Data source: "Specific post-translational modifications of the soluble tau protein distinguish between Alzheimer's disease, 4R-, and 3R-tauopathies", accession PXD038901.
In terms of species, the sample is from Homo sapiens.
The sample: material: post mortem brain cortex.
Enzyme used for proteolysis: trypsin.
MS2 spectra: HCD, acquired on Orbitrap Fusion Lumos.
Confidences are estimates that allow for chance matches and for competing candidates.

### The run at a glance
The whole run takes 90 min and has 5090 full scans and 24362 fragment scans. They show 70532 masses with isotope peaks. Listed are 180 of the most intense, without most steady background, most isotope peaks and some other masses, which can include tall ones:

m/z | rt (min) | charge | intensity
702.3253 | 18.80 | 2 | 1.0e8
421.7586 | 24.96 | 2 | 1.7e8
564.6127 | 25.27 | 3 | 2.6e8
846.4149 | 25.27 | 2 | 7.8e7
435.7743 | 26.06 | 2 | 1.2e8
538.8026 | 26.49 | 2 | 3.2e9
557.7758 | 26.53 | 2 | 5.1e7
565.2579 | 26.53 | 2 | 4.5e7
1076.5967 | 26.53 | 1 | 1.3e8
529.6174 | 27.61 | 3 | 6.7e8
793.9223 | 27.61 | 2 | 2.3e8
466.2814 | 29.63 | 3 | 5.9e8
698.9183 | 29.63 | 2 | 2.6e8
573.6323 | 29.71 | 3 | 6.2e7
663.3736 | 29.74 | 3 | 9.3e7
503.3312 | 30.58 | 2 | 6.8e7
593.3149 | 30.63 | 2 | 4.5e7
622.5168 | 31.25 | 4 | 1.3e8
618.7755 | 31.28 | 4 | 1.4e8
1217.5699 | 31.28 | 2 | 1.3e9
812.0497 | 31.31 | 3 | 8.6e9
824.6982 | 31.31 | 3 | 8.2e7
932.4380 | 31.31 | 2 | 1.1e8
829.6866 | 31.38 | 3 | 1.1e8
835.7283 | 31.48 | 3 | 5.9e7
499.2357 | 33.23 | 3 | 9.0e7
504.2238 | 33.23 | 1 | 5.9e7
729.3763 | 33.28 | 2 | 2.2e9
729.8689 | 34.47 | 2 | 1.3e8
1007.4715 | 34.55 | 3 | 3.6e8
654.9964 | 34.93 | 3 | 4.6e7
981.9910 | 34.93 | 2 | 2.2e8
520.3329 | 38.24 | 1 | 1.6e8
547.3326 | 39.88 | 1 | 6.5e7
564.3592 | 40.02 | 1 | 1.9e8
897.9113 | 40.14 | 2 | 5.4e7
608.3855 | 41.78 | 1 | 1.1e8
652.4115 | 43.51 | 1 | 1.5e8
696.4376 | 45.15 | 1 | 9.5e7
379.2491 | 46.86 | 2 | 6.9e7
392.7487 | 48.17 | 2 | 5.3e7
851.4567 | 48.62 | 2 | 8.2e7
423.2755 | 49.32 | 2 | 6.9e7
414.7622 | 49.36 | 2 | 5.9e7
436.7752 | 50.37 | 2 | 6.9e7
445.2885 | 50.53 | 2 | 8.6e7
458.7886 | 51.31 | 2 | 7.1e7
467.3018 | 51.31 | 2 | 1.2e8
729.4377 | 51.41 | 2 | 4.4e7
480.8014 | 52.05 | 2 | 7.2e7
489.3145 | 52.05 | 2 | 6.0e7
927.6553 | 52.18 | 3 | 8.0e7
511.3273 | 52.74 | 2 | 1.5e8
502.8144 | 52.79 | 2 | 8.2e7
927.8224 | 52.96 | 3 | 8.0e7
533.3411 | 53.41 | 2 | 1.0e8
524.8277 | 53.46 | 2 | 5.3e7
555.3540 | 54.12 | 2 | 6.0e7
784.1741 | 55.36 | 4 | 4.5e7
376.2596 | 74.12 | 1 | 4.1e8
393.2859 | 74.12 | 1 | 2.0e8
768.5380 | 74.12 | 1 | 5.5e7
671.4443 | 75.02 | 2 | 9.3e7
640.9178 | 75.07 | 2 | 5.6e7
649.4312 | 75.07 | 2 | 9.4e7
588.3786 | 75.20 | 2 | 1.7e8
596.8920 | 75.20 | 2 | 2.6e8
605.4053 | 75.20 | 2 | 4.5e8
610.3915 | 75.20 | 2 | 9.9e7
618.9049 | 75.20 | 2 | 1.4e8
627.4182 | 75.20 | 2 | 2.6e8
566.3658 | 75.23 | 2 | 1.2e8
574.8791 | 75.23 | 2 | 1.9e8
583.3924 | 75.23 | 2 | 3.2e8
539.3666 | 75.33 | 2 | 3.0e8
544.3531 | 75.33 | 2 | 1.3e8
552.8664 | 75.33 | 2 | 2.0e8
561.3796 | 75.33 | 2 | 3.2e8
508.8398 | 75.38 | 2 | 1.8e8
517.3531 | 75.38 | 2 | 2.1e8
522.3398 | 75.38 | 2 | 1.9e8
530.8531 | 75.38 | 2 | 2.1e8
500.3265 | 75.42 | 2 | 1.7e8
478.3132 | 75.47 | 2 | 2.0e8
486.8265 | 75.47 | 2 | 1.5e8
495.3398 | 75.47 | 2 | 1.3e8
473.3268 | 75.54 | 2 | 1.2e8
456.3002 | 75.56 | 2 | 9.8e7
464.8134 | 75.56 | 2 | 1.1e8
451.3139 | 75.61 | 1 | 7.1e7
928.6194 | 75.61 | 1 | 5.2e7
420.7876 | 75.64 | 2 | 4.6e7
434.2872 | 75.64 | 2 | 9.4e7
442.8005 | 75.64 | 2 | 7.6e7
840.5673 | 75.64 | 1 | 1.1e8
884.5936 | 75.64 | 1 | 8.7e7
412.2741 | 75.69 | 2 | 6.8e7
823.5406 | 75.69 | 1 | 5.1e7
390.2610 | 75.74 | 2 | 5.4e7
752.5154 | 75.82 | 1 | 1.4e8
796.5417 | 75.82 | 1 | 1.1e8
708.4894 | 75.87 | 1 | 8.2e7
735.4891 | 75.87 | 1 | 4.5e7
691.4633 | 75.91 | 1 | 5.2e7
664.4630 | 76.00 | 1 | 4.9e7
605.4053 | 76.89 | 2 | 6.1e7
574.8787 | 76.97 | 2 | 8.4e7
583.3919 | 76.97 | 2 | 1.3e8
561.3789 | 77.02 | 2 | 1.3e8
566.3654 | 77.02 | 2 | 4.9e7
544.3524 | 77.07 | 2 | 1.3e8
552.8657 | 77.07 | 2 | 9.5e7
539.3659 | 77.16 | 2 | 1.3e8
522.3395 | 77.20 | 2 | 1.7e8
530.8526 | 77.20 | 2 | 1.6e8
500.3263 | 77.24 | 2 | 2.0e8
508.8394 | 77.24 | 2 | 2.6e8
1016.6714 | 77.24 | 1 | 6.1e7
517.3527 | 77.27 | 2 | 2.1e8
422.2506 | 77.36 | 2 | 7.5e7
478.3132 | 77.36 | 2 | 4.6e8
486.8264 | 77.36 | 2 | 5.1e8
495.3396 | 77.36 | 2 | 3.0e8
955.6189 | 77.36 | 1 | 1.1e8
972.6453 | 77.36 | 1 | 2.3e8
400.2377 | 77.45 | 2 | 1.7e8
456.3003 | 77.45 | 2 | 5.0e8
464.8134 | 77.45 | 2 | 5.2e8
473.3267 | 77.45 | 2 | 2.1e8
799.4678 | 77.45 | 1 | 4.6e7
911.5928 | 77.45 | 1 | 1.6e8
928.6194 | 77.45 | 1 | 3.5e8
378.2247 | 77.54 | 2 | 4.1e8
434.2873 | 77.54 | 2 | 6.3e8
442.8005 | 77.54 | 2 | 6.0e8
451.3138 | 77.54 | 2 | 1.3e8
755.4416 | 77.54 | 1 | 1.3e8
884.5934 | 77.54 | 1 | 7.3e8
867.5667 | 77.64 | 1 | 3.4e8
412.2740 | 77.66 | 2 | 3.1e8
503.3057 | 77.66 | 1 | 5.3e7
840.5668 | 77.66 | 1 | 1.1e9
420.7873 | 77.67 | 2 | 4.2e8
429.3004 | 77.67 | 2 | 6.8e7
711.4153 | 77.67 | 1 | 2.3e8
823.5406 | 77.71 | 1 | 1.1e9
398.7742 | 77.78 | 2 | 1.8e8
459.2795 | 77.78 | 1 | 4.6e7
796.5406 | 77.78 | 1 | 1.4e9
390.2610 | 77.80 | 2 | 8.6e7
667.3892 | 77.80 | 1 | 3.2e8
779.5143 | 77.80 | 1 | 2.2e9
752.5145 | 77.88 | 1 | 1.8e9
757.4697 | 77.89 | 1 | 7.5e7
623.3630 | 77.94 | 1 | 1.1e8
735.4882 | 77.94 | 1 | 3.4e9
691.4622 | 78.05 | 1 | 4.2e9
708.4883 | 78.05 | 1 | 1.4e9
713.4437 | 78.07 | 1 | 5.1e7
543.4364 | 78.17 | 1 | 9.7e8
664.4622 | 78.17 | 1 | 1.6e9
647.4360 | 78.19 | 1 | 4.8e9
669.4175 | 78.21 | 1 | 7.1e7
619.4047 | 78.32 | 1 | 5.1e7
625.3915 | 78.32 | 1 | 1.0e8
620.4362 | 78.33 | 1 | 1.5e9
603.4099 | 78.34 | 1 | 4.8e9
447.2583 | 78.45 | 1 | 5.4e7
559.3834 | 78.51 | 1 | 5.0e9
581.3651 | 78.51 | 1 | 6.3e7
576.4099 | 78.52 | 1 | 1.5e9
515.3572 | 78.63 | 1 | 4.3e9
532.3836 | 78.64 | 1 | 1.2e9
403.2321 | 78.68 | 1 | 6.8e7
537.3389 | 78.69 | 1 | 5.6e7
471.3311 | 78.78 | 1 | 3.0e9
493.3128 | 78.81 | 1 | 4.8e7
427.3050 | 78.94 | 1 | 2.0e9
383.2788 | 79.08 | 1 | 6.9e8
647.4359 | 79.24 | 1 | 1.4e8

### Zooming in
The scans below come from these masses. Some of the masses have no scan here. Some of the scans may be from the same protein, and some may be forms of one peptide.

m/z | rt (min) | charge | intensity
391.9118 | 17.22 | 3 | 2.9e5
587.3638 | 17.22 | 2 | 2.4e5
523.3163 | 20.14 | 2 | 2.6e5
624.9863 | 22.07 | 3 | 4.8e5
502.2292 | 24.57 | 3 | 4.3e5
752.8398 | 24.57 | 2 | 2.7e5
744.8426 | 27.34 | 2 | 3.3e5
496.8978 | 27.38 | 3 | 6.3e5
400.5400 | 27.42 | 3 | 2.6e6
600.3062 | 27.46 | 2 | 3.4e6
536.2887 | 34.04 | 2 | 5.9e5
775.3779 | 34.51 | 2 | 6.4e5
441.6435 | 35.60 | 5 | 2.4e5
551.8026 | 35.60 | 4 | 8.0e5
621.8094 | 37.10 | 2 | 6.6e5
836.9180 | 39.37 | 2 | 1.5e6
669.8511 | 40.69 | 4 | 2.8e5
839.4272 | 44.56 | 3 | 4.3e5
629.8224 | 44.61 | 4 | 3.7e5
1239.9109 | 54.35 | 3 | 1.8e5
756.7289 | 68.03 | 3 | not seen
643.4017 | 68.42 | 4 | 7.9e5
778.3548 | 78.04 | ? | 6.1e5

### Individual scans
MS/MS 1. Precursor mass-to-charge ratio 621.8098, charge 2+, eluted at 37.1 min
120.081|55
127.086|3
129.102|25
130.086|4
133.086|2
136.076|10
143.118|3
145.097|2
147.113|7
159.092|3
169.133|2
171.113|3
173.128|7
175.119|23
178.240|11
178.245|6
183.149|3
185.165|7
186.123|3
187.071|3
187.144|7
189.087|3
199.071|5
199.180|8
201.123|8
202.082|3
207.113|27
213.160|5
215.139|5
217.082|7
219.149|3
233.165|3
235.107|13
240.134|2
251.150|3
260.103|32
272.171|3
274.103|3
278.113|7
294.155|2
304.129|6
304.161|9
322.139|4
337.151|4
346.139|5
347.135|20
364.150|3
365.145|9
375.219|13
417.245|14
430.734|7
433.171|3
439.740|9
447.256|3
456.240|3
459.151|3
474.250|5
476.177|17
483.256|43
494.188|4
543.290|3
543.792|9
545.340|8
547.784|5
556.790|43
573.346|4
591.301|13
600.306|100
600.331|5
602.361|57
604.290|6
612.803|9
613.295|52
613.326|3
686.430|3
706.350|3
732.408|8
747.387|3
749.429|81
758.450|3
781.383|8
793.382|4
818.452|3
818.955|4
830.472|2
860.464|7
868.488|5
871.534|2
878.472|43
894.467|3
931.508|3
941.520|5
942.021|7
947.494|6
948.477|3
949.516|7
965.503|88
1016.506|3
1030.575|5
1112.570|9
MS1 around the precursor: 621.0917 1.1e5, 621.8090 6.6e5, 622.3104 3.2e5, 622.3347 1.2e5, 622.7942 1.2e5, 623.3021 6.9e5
Rank 1: (+43.01)-SFSEFGKLER
Match confidence: fairly confident, 85%
Source protein: Heterogeneous nuclear ribonucleoprotein R (HNRNPR, O43390)
Fragment ions: 120.081 = immonium F, 175.119 = y1, 186.123 = internal GK, 189.087 = internal SE-CO, 199.071 = internal SE-H2O, 207.113 = internal FS-CO, 217.082 = internal SE, 235.107 = internal FS, 260.103 = b2-H2O, 278.113 = b2, 304.161 = y2, 337.151 = a3, 346.139 = internal FSE-H2O, 347.135 = b3-H2O, 364.150 = internal FSE, 365.145 = b3, 375.219 = y6 2+, 417.245 = y3, 430.734 = y7-H2O 2+, 439.740 = y7 2+, 474.250 = y8-H2O 2+, 476.177 = b4-H2O, 483.256 = y8 2+, 494.188 = b4, 545.340 = y4, 547.784 = y9-H2O 2+, 556.790 = y9 2+, 602.361 = y5, 612.803 = precursor-H2O 2+, 613.295 = precursor-NH3 2+, 732.408 = y6-NH3, 749.429 = y6, 860.464 = y7-H2O, 878.472 = y7, 947.494 = y8-H2O, 948.477 = y8-NH3, 965.503 = y8, 1112.570 = y9

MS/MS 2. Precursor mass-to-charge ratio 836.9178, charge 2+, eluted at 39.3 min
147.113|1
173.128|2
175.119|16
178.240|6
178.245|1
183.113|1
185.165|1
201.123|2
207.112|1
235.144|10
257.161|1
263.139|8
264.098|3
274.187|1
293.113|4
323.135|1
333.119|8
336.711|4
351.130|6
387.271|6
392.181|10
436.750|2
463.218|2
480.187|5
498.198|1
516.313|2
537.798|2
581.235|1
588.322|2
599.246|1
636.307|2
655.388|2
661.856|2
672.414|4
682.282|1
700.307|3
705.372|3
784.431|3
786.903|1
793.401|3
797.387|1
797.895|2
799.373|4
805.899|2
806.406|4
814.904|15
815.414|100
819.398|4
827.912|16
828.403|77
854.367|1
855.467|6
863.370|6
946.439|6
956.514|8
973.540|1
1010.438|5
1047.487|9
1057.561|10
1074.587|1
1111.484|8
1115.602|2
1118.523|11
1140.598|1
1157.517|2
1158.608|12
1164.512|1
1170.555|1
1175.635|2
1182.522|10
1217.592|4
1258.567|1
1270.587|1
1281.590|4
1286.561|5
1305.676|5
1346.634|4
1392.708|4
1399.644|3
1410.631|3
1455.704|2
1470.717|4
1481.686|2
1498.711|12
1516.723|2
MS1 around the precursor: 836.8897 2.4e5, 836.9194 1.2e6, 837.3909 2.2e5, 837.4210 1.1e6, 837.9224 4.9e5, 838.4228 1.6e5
Rank 1: (+43.01)-GYSFTTTAEREIVR
Match confidence: fairly confident, 85%
Source protein: Actin, cytoplasmic 2 (ACTG1, P63261) (or a close relative)
Fragment ions: 175.119 = y1, 257.161 = y2-NH3, 264.098 = b2, 274.187 = y2, 323.135 = a3, 333.119 = b3-H2O, 351.130 = b3, 387.271 = y3, 436.750 = y7 2+, 480.187 = b4-H2O, 498.198 = b4, 516.313 = y4, 537.798 = y9 2+, 581.235 = b5-H2O, 588.322 = y10 2+, 599.246 = b5, 655.388 = y5-NH3, 661.856 = y11 2+, 672.414 = y5, 682.282 = b6-H2O, 705.372 = y12 2+, 784.431 = y6-NH3, 786.903 = y13 2+, 827.912 = precursor-H2O 2+, 828.403 = precursor-NH3 2+, 854.367 = b8-H2O, 855.467 = y7-NH3, 956.514 = y8-NH3, 973.540 = y8, 1057.561 = y9-NH3, 1074.587 = y9, 1157.517 = b10, 1158.608 = y10-NH3, 1175.635 = y10, 1258.567 = a11, 1286.561 = b11, 1305.676 = y11-NH3, 1392.708 = y12-NH3, 1399.644 = b12, 1470.717 = a13, 1481.686 = b13-NH3, 1498.711 = b13

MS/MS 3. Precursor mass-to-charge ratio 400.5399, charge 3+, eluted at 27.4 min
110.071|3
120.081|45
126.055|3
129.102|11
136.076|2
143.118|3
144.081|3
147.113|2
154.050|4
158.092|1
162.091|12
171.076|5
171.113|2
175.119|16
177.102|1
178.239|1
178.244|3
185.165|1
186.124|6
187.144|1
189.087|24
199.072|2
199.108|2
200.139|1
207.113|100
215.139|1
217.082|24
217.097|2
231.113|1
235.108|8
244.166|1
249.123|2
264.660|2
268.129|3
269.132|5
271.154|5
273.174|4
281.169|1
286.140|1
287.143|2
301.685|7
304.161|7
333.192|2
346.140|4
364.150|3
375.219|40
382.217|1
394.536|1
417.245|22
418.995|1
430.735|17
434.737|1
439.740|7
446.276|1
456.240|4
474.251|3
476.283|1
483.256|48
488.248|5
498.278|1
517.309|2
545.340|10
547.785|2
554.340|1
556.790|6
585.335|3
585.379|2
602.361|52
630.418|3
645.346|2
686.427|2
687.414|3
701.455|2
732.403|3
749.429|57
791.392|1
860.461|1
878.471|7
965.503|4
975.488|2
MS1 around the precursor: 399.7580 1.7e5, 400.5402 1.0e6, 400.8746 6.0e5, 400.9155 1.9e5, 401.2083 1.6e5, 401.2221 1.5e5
Relative to scan 1, the neutral mass is about 43.01 Da lighter. The peaks in common include scan 1's y5, y6, y6 2+, y7, y7 2+, y8, y8 2+ and y9 2+. Shifted by that mass: that scan's b2 to 235.108.
Rank 1: SFSEFGKLER
Match confidence: confident, 99%
Source protein: Heterogeneous nuclear ribonucleoprotein R (HNRNPR, O43390)
Fragment ions: 120.081 = immonium F, 158.092 = y1-NH3, 175.119 = y1, 186.124 = internal GK, 189.087 = internal SE-CO, 199.072 = internal SE-H2O, 207.113 = a2, 217.082 = internal SE, 217.097 = b2-H2O, 235.108 = b2, 264.660 = y4-NH3 2+, 273.174 = y4 2+, 301.685 = y5 2+, 304.161 = y2, 333.192 = internal FGK, 346.140 = internal FSE-H2O, 364.150 = internal FSE, 375.219 = y6 2+, 394.536 = precursor-H2O 3+, 417.245 = y3, 430.735 = y7-H2O 2+, 439.740 = y7 2+, 446.276 = internal FGKL, 474.251 = y8-H2O 2+, 483.256 = y8 2+, 545.340 = y4, 547.785 = y9-H2O 2+, 556.790 = y9 2+, 585.335 = y5-NH3, 602.361 = y5, 732.403 = y6-NH3, 749.429 = y6, 860.461 = y7-H2O, 878.471 = y7, 965.503 = y8

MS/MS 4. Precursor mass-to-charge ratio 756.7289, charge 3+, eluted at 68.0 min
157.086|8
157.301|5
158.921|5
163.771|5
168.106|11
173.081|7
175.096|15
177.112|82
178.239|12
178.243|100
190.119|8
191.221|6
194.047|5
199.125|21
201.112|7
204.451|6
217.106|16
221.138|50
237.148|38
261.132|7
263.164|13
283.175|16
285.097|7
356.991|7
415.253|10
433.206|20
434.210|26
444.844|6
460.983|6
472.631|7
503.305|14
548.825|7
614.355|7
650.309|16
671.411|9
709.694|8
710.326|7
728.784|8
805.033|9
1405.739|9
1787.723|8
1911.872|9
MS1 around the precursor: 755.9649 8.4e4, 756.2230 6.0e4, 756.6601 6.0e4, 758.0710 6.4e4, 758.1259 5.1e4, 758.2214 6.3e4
Rank 1: unknown

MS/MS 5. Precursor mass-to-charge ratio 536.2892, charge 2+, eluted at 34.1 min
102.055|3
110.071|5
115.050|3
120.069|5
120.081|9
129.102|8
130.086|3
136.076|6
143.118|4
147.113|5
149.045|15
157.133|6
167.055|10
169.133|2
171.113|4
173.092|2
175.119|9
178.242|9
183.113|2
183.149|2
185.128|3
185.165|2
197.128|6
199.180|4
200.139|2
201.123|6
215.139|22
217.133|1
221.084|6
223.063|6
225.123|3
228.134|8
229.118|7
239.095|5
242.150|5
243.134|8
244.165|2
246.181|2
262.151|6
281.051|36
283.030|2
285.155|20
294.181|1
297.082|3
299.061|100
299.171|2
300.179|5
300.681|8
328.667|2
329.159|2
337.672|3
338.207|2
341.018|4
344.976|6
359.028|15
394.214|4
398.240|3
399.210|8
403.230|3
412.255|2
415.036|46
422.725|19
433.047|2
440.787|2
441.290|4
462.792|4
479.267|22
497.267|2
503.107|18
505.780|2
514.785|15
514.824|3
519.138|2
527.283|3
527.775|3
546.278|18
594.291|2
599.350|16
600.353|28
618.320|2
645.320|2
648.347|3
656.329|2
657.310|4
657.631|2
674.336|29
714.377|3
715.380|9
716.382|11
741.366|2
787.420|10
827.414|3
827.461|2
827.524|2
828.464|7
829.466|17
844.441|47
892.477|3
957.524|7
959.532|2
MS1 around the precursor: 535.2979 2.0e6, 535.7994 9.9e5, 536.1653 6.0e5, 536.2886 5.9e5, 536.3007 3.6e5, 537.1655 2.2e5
Rank 1: (+43.01)-ALGLQFHSR
Match confidence: fairly confident, 85%
Source protein: Mitochondrial import inner membrane translocase subunit TIM44 (TIMM44, O43615)
Fragment ions: 110.071 = immonium H, 115.050 = b1, 120.081 = immonium F, 175.119 = y1, 200.139 = a2, 228.134 = b2, 262.151 = y2, 285.155 = b3, 299.171 = internal GLQ, 328.667 = y5-H2O 2+, 329.159 = y5-NH3 2+, 337.672 = y5 2+, 394.214 = y6 2+, 398.240 = b4, 399.210 = y3, 412.255 = internal LGLQ, 422.725 = y7 2+, 479.267 = y8 2+, 527.283 = precursor-H2O 2+, 527.775 = precursor-NH3 2+, 546.278 = y4, 657.310 = y5-NH3, 674.336 = y5, 787.420 = y6, 827.414 = y7-NH3, 844.441 = y7, 957.524 = y8

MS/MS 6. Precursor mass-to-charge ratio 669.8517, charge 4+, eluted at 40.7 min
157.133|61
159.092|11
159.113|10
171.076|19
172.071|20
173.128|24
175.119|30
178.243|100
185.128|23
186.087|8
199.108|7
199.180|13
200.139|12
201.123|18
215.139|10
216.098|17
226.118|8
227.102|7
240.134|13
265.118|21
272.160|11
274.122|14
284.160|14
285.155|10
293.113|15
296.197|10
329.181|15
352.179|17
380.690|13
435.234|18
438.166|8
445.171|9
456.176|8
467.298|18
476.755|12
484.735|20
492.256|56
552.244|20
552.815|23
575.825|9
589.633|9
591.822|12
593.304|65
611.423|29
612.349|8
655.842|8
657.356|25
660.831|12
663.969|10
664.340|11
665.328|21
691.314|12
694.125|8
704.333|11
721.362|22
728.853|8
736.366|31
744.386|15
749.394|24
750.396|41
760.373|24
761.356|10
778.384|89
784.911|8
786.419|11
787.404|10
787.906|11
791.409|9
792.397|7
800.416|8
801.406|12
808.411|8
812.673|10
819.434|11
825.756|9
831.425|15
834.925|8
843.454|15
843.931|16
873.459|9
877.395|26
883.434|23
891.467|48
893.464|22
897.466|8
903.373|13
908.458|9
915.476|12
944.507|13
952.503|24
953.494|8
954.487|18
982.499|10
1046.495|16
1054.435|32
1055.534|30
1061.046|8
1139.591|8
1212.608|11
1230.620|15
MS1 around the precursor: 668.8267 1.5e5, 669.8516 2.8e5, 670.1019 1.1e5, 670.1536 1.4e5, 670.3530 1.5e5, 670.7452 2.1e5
Rank 1: ALSQGVESVKKEIDDSVLGQTGPYR
Match confidence: confident, 99%
Source protein: Mitochondrial import inner membrane translocase subunit TIM44 (TIMM44, O43615)
Fragment ions: 157.133 = a2, 175.119 = y1, 185.128 = b2, 272.160 = b3, 285.155 = internal QGV, 329.181 = internal LSQ, 352.179 = y6-H2O 2+, 380.690 = y7-H2O 2+, 435.234 = y3, 492.256 = y4, 593.304 = y5, 704.333 = y6-NH3, 721.362 = y6, 760.373 = y7-H2O, 761.356 = y7-NH3, 778.384 = y7, 791.409 = b15-H2O 2+, 800.416 = b15 2+, 831.425 = y23 3+, 834.925 = b16-H2O 2+, 843.931 = b16 2+, 873.459 = y8-H2O, 891.467 = y8, 893.464 = b17 2+, 1061.046 = y19 2+

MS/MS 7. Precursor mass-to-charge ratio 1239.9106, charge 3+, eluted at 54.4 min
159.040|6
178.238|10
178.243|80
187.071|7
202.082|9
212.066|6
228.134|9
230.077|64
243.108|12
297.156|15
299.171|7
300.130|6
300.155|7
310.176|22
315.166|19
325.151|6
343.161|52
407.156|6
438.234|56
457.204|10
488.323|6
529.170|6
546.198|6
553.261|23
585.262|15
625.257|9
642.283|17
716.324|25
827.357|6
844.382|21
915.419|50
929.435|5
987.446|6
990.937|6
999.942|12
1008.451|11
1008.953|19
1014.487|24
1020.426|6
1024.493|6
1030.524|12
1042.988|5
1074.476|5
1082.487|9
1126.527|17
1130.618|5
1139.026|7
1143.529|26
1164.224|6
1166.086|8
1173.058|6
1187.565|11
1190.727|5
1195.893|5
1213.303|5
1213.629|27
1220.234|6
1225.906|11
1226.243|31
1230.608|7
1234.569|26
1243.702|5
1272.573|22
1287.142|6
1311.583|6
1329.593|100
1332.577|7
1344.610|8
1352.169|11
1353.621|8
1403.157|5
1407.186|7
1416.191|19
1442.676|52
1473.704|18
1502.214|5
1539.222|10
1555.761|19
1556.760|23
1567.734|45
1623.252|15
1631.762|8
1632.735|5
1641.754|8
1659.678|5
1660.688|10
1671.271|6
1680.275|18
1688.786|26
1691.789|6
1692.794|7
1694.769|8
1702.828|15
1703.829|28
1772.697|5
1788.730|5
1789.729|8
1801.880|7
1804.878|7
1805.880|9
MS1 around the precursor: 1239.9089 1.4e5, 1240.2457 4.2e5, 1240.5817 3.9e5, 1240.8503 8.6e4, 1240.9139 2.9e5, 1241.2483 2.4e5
Rank 1: (+43.01)-DAINQGMDEELERDEKVFLLGEEVAQYDGAYK
Match confidence: fairly confident, 90%
Source protein: Pyruvate dehydrogenase E1 component subunit beta, mitochondrial (PDHB, P11177)
Fragment ions: 159.040 = b1, 187.071 = internal GE, 202.082 = a2, 212.066 = b2-H2O, 228.134 = internal IN, 230.077 = b2, 243.108 = internal NQ, 299.171 = internal AIN, 300.130 = internal NQG, 300.155 = internal LGE, 310.176 = y2, 315.166 = a3, 325.151 = b3-H2O, 343.161 = b3, 407.156 = internal QYD, 438.234 = y4, 457.204 = b4, 488.323 = internal KVFL, 553.261 = y5, 585.262 = b5, 625.257 = b6-NH3, 642.283 = b6, 716.324 = y6, 827.357 = y7-NH3, 844.382 = y7, 915.419 = y8, 999.942 = b17-NH3 2+, 1008.451 = b17 2+, 1008.953 = b17 2+ isotope, 1014.487 = y9, 1143.529 = y10, 1272.573 = y11, 1311.583 = y12-H2O, 1329.593 = y12, 1407.186 = y24-NH3 2+, 1442.676 = y13, 1555.761 = y14, 1556.760 = y14 isotope, 1659.678 = b14, 1660.688 = b14 isotope, 1702.828 = y15, 1703.829 = y15 isotope, 1788.730 = b15, 1789.729 = b15 isotope

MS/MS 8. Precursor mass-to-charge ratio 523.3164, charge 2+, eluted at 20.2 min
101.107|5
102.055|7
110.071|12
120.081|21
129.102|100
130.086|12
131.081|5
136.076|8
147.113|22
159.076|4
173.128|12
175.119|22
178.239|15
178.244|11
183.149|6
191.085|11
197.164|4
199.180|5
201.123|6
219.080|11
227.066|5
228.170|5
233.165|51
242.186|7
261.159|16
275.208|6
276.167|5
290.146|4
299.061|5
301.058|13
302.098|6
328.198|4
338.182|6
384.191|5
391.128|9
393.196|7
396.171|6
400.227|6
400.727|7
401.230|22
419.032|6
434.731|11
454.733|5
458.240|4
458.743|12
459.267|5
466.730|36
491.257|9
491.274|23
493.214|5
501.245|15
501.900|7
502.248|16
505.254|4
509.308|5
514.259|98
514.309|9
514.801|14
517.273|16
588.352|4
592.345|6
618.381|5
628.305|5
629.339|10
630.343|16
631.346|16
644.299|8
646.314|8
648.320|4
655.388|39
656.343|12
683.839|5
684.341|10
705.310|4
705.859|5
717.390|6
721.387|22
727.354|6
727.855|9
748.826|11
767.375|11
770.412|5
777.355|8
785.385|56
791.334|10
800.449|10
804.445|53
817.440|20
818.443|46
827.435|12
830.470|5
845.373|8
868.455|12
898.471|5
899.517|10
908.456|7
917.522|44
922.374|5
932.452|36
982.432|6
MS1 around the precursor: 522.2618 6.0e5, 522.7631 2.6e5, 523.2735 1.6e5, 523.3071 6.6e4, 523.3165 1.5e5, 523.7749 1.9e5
Rank 1: KLGELTGTVK
Match confidence: fairly confident, 90%
Source protein: Mitochondrial import inner membrane translocase subunit TIM44 (TIMM44, O43615)
Fragment ions: 101.107 = a1, 102.055 = immonium E, 129.102 = y1-H2O, 130.086 = y1-NH3, 147.113 = y1, 228.170 = y2-H2O, 242.186 = b2, 400.727 = b8 2+, 459.267 = y9 2+, 514.309 = precursor-H2O 2+, 514.801 = precursor-NH3 2+, 618.381 = y6, 800.449 = b8, 804.445 = y8, 899.517 = b9, 917.522 = y9
Further peaks fit a co-eluting peptide: ASERAEMM(+15.99)ELNDR [z=3] - 159.076 = b2, 175.119 = y1, 290.146 = y2, 517.273 = y4, 644.299 = b6, 646.314 = y5, 922.374 = b8

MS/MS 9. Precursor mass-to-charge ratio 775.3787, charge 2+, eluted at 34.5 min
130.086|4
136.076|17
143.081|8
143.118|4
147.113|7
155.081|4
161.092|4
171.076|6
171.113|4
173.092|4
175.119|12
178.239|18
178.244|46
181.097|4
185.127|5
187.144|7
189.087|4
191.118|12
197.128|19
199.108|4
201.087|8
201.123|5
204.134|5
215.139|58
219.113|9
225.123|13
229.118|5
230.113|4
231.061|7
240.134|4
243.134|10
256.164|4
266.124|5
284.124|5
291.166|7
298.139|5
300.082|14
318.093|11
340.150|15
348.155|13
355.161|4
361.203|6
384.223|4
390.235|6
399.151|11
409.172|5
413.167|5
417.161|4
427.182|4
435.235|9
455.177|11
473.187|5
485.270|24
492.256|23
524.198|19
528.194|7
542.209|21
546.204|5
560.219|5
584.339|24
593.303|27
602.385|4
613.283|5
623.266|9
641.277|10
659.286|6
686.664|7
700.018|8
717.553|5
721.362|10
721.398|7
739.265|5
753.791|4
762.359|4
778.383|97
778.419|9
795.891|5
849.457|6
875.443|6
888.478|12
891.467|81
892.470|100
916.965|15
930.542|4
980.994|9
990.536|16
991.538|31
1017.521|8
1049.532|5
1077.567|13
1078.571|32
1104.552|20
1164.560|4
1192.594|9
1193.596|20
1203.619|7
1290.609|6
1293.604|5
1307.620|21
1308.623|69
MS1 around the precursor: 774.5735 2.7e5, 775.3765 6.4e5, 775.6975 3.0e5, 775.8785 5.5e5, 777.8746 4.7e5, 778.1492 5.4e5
Relative to scan 6, the neutral mass is about 1126.63 Da lighter. Recurring here: scan 6's y1, y3, y4, y5, y6, y7 and y8.
Rank 1: EIDDSVLGQTGPYR
Match confidence: confident, 99%
Source protein: Mitochondrial import inner membrane translocase subunit TIM44 (TIMM44, O43615)
Fragment ions: 136.076 = immonium Y, 175.119 = y1, 215.139 = a2, 225.123 = b2-H2O, 243.134 = b2, 300.082 = internal DDS-H2O, 318.093 = internal DDS, 340.150 = b3-H2O, 417.161 = internal DDSV, 435.235 = y3, 455.177 = b4-H2O, 473.187 = b4, 492.256 = y4, 542.209 = b5-H2O, 560.219 = b5, 593.303 = y5, 641.277 = b6-H2O, 659.286 = b6, 721.362 = y6, 778.383 = y7, 891.467 = y8, 990.536 = y9, 1077.567 = y10, 1192.594 = y11, 1307.620 = y12

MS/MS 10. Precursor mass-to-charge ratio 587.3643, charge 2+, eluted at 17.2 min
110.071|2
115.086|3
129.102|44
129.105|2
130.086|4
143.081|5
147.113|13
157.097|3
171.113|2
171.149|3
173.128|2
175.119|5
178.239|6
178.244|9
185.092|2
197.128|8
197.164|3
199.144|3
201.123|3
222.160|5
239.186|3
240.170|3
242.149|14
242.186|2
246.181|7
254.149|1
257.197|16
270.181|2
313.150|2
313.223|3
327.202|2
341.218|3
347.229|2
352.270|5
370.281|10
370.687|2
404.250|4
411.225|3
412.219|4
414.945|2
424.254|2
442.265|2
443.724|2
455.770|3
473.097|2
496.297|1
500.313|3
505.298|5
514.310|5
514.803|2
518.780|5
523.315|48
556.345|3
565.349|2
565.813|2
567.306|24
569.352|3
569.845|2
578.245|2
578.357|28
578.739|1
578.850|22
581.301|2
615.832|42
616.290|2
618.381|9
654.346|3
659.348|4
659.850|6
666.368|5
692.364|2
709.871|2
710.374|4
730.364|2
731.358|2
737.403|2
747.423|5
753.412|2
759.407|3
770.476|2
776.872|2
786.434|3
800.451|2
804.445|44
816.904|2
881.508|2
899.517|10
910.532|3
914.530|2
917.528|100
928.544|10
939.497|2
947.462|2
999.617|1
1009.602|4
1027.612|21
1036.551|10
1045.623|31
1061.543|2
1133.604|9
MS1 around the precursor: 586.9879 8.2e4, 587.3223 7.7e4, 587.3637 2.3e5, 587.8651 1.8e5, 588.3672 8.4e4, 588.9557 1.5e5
Compared with scan 8, this peptide measures about 128.10 Da heavier. Recurring here: scan 8's y1, y6, y8 and y9. Shifted by that mass, divided by the ion's charge: that scan's b2 to 370.281 (b3 here), b8 to 928.544 (b9 here), b9 to 1027.612 (b10 here), y9 2+ to 523.315 (y10 2+ here).
Rank 1: KKLGELTGTVK
Match confidence: confident, 99%
Source protein: Mitochondrial import inner membrane translocase subunit TIM44 (TIMM44, O43615)
Fragment ions: 129.102 = y1-H2O, 130.086 = y1-NH3, 147.113 = y1, 171.113 = internal LG, 173.128 = internal TV-CO, 201.123 = internal TV, 239.186 = b2-H2O, 240.170 = b2-NH3, 242.186 = internal KL, 246.181 = y2, 257.197 = b2, 347.229 = y3, 352.270 = b3-H2O, 370.281 = b3, 404.250 = y4, 455.770 = b9-H2O 2+, 505.298 = y5, 514.310 = b10 2+, 514.803 = y10-NH3 2+, 523.315 = y10 2+, 556.345 = b5, 578.357 = precursor-H2O 2+, 578.850 = precursor-NH3 2+, 618.381 = y6, 747.423 = y7, 770.476 = b7, 786.434 = y8-H2O, 804.445 = y8, 899.517 = y9-H2O, 910.532 = b9-H2O, 917.528 = y9, 928.544 = b9, 999.617 = a10, 1009.602 = b10-H2O, 1027.612 = b10, 1045.623 = y10

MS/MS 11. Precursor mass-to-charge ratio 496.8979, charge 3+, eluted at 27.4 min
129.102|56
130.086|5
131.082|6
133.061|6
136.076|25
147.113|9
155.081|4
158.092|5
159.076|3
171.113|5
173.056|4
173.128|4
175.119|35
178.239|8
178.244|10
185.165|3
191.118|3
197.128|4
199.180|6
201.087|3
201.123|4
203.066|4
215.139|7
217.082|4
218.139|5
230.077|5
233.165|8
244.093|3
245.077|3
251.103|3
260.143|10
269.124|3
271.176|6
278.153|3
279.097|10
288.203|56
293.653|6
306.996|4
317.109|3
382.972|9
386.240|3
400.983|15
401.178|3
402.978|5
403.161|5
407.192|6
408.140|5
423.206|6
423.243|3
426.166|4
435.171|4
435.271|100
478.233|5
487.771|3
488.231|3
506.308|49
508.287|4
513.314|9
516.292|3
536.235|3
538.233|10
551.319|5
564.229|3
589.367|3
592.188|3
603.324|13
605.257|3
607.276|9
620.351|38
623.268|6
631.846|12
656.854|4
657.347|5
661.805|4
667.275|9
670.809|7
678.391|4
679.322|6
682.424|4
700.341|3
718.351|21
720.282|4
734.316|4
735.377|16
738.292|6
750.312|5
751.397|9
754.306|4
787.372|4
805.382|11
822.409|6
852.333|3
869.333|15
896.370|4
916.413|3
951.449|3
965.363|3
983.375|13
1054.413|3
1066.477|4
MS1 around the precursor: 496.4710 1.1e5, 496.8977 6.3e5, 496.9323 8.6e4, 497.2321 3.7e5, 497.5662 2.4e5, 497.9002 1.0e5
Rank 1: MKYDESDNAFIR
Match confidence: confident, 99%
Source protein: Mitochondrial import inner membrane translocase subunit TIM44 (TIMM44, O43615)
Fragment ions: 136.076 = immonium Y, 158.092 = y1-NH3, 175.119 = y1, 203.066 = internal SD, 217.082 = internal ES, 218.139 = y3 2+, 230.077 = internal DN, 245.077 = internal DE, 251.103 = internal YD-CO, 260.143 = b2, 271.176 = y2-NH3, 279.097 = internal YD, 288.203 = y2, 317.109 = internal SDN, 407.192 = internal KYD, 408.140 = internal YDE, 423.206 = b3, 426.166 = b7-H2O 2+, 435.171 = b7 2+, 435.271 = y3, 506.308 = y4, 536.235 = internal KYDE, 538.233 = b4, 603.324 = y5-NH3, 620.351 = y5, 667.275 = b5, 670.809 = y11-NH3 2+, 679.322 = y11 2+, 718.351 = y6-NH3, 735.377 = y6, 754.306 = b6, 805.382 = y7-NH3, 822.409 = y7, 869.333 = b7, 951.449 = y8, 965.363 = b8-H2O, 983.375 = b8, 1054.413 = b9, 1066.477 = y9

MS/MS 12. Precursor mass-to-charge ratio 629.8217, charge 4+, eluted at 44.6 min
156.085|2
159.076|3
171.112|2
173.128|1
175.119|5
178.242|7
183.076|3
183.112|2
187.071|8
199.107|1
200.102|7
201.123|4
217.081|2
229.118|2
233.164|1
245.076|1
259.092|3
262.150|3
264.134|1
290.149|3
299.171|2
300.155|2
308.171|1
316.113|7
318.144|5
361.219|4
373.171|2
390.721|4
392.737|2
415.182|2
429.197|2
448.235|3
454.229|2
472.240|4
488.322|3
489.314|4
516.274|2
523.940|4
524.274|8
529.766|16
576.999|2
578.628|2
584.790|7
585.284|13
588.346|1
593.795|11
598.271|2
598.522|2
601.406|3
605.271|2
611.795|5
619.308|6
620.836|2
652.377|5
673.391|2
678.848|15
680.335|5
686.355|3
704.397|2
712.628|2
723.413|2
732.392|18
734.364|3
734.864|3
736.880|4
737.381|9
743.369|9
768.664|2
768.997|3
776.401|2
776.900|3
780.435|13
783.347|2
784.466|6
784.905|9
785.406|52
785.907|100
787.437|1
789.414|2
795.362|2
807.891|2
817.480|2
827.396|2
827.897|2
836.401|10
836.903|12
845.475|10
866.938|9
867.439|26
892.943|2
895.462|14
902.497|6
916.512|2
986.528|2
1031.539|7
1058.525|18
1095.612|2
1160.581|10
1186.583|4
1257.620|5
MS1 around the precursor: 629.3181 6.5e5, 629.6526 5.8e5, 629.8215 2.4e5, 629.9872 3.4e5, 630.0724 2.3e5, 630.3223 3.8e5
Rank 1: DEKVFLLGEEVAQYDGAYKVSR
Match confidence: confident, 99%
Source protein: Pyruvate dehydrogenase E1 component subunit beta, mitochondrial (PDHB, P11177)
Fragment ions: 175.119 = y1, 217.081 = a2, 245.076 = b2, 262.150 = y2, 299.171 = internal VAQ, 300.155 = internal LGE, 316.113 = internal GEE, 361.219 = y3, 373.171 = b3, 390.721 = y7 2+, 415.182 = internal GEEV, 429.197 = internal LGEE, 448.235 = y8 2+, 454.229 = b4-H2O, 472.240 = b4, 488.322 = internal KVFL, 489.314 = y4, 516.274 = b9 2+, 529.766 = y9 2+, 584.790 = y10-H2O 2+, 585.284 = y10-NH3 2+, 593.795 = y10 2+, 619.308 = b5, 652.377 = y5, 678.848 = y12 2+, 704.397 = a6, 723.413 = y6, 732.392 = b6, 734.364 = y13-H2O 2+, 734.864 = y13-H2O 2+ isotope, 743.369 = y13 2+, 780.435 = y7, 807.891 = y14 2+, 817.480 = a7, 827.396 = y15-H2O 2+, 827.897 = y15-H2O 2+ isotope, 836.401 = y15 2+, 836.903 = y15 2+ isotope, 845.475 = b7, 892.943 = y16 2+, 895.462 = y8, 902.497 = b8, 1031.539 = b9, 1058.525 = y9, 1160.581 = b10, 1186.583 = y10, 1257.620 = y11

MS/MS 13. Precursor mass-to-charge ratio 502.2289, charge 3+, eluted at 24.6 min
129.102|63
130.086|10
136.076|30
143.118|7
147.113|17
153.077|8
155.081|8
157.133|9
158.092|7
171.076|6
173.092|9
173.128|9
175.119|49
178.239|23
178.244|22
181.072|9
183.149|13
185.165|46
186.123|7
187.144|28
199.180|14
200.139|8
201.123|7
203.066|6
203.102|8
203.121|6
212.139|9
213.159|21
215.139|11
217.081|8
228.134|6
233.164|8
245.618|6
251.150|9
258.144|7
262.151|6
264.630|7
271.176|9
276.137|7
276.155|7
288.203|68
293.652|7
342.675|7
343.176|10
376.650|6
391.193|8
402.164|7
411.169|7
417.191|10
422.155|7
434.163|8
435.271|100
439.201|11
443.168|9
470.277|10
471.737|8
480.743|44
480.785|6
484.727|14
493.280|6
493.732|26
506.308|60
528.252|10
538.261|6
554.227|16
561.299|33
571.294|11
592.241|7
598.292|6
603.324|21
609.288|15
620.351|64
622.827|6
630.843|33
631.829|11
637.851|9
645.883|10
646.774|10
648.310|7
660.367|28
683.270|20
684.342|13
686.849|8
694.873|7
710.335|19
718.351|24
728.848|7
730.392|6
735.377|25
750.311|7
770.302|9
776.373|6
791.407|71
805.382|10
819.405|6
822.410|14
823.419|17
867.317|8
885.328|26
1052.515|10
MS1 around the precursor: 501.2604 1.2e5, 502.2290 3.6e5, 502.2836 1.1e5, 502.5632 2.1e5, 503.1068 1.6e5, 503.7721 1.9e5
Relative to scan 11, this peptide measures about 15.99 Da heavier. The peaks in common include that scan's y1, y2, y3, y4, y5, y6 and y7. Shifted by that mass: scan 11's b2 to 276.137, b3 to 439.201, b4 to 554.227, b5 to 683.270, b6 to 770.302.
Rank 1: M(+15.99)KYDESDNAFIR
Match confidence: confident, 98%
Source protein: Mitochondrial import inner membrane translocase subunit TIM44 (TIMM44, O43615)
Fragment ions: 136.076 = immonium Y, 158.092 = y1-NH3, 175.119 = y1, 212.139 = b2-CH4SO, 271.176 = y2-NH3, 276.137 = b2, 288.203 = y2, 376.650 = b6-H2O 2+, 434.163 = b7-H2O 2+, 435.271 = y3, 439.201 = b3, 443.168 = b7 2+, 506.308 = y4, 554.227 = b4, 603.324 = y5-NH3, 620.351 = y5, 683.270 = b5, 718.351 = y6-NH3, 735.377 = y6, 770.302 = b6, 805.382 = y7-NH3, 822.410 = y7, 867.317 = b7-H2O, 885.328 = b7

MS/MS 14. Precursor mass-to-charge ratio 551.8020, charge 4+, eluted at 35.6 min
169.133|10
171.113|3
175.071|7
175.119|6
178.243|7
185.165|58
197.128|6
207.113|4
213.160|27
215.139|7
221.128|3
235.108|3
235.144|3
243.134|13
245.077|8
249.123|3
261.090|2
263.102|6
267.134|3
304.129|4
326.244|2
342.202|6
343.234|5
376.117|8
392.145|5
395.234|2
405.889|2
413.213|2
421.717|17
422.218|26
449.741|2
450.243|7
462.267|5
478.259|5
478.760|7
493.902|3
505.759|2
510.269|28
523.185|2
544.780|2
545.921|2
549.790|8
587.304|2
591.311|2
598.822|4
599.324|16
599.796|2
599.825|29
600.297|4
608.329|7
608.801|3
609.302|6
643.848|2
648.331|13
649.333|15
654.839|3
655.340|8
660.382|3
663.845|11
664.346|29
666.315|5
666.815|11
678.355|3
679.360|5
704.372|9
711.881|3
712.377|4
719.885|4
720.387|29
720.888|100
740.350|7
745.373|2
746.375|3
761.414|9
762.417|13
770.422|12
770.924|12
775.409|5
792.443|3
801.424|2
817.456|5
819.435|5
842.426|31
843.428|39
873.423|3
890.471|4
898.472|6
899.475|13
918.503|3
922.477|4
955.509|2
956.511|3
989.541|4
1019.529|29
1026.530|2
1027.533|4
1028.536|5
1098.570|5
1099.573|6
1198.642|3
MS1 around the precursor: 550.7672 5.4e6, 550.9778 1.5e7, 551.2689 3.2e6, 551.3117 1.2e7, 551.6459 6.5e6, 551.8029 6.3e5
Rank 1: VAFRETITAPVPFDFTHKK
Match confidence: confident, 99%
Source protein: Elongation factor G, mitochondrial (GFM1, Q96RP9)
Fragment ions: 171.113 = b2, 405.889 = y10 3+, 510.269 = y8 2+, 599.324 = y10-H2O 2+, 608.329 = y10 2+, 643.848 = y11 2+, 660.382 = y5, 704.372 = b6, 775.409 = y6, 817.456 = b7, 918.503 = b8, 922.477 = y7, 989.541 = b9, 1019.529 = y8
Further peaks fit a co-eluting peptide: LVLEVAQHLGESTVR [z=3] - 175.119 = y1, 213.160 = b2, 326.244 = b3, 462.267 = y4, 591.311 = y5, 648.331 = y6, 761.414 = y7, 898.472 = y8, 1026.530 = y9

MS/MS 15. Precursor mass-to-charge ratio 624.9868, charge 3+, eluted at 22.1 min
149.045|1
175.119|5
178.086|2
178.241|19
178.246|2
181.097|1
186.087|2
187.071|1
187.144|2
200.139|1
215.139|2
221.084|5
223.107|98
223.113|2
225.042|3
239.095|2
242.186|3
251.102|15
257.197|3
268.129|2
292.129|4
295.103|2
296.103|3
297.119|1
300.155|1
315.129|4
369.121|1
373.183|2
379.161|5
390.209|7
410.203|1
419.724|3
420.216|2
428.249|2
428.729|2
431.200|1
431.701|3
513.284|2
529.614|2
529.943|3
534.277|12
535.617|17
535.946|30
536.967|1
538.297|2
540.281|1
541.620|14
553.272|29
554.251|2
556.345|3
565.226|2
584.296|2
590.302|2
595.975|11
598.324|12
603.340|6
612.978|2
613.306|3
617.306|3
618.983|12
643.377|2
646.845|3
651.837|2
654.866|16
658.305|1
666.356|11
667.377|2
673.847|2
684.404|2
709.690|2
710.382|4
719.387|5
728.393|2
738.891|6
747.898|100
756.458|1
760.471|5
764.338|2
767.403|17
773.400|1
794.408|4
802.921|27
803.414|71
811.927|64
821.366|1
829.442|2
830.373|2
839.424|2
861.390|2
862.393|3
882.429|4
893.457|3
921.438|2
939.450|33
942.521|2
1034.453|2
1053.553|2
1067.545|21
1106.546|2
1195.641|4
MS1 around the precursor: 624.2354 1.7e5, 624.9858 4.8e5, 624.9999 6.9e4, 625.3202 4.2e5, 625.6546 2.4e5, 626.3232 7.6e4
Rank 1: SYQGELKKGDTIYNTR
Match confidence: confident, 99%
Source protein: Elongation factor G, mitochondrial (GFM1, Q96RP9)
Fragment ions: 175.119 = y1, 186.087 = internal QG, 187.071 = internal GE, 187.144 = internal TI-CO, 215.139 = internal TI, 223.107 = a2, 242.186 = internal LK, 251.102 = b2, 257.197 = internal KK, 292.129 = internal YQ, 297.119 = internal QGE-H2O, 300.155 = internal GEL, 315.129 = internal QGE, 373.183 = y3-NH3, 379.161 = b3, 390.209 = y3, 428.249 = internal GELK, 534.277 = y9 2+, 541.620 = y14 3+, 553.272 = y4, 565.226 = b5, 595.975 = y15 3+, 598.324 = y10 2+, 618.983 = precursor-H2O 3+, 651.837 = b12-H2O 2+, 654.866 = y11 2+, 666.356 = y5, 710.382 = y12-H2O 2+, 719.387 = y12 2+, 738.891 = y13-H2O 2+, 747.898 = y13 2+, 767.403 = y6, 802.921 = y14-H2O 2+, 803.414 = y14-NH3 2+, 811.927 = y14 2+, 882.429 = y7, 893.457 = y15 2+, 921.438 = y8-H2O, 939.450 = y8, 1067.545 = y9, 1106.546 = b10, 1195.641 = y10

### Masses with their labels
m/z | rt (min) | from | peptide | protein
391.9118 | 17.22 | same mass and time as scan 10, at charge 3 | KKLGELTGTVK | TIMM44
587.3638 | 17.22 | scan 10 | KKLGELTGTVK | TIMM44
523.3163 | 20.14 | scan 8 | KLGELTGTVK | TIMM44
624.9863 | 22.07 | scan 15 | SYQGELKKGDTIYNTR | GFM1
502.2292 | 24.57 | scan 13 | M(+15.99)KYDESDNAFIR | TIMM44
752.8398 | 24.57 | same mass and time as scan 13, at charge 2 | M(+15.99)KYDESDNAFIR | TIMM44
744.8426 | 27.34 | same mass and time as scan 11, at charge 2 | MKYDESDNAFIR | TIMM44
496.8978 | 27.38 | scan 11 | MKYDESDNAFIR | TIMM44
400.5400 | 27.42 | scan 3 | SFSEFGKLER | HNRNPR
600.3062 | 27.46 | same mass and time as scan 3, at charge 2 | SFSEFGKLER | HNRNPR
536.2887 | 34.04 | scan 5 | (+43.01)-ALGLQFHSR | TIMM44
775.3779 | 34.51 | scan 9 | EIDDSVLGQTGPYR | TIMM44
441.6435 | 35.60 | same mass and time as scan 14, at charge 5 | VAFRETITAPVPFDFTHKK | GFM1
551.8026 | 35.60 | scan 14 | VAFRETITAPVPFDFTHKK | GFM1
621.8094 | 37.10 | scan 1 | (+43.01)-SFSEFGKLER | HNRNPR
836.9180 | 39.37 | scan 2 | (+43.01)-GYSFTTTAEREIVR | ACTG1 (or a close relative)
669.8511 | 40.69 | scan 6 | ALSQGVESVKKEIDDSVLGQTGPYR | TIMM44
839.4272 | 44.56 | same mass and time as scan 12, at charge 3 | DEKVFLLGEEVAQYDGAYKVSR | PDHB
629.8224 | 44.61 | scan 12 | DEKVFLLGEEVAQYDGAYKVSR | PDHB
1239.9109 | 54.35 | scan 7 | (+43.01)-DAINQGMDEELERDEKVFLLGEEVAQYDGAYK | PDHB
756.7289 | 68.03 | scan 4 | unknown | -
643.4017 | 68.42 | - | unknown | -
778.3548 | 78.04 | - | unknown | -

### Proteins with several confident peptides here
- Scans 5, 6, 8, 9, 10, 11 and 13: 6 peptides of Mitochondrial import inner membrane translocase subunit TIM44 (TIMM44, O43615). These scans cover residues 120-130, 178-202, 263-274 and 360-368 of its 452 residues.
- Scans 7 and 12: 2 peptides of Pyruvate dehydrogenase E1 component subunit beta, mitochondrial (PDHB, P11177). These scans cover residues 37-71 of its 359 residues.
- Scans 14 and 15: 2 peptides of Elongation factor G, mitochondrial (GFM1, Q96RP9). These scans cover residues 373-388 and 523-541 of its 751 residues.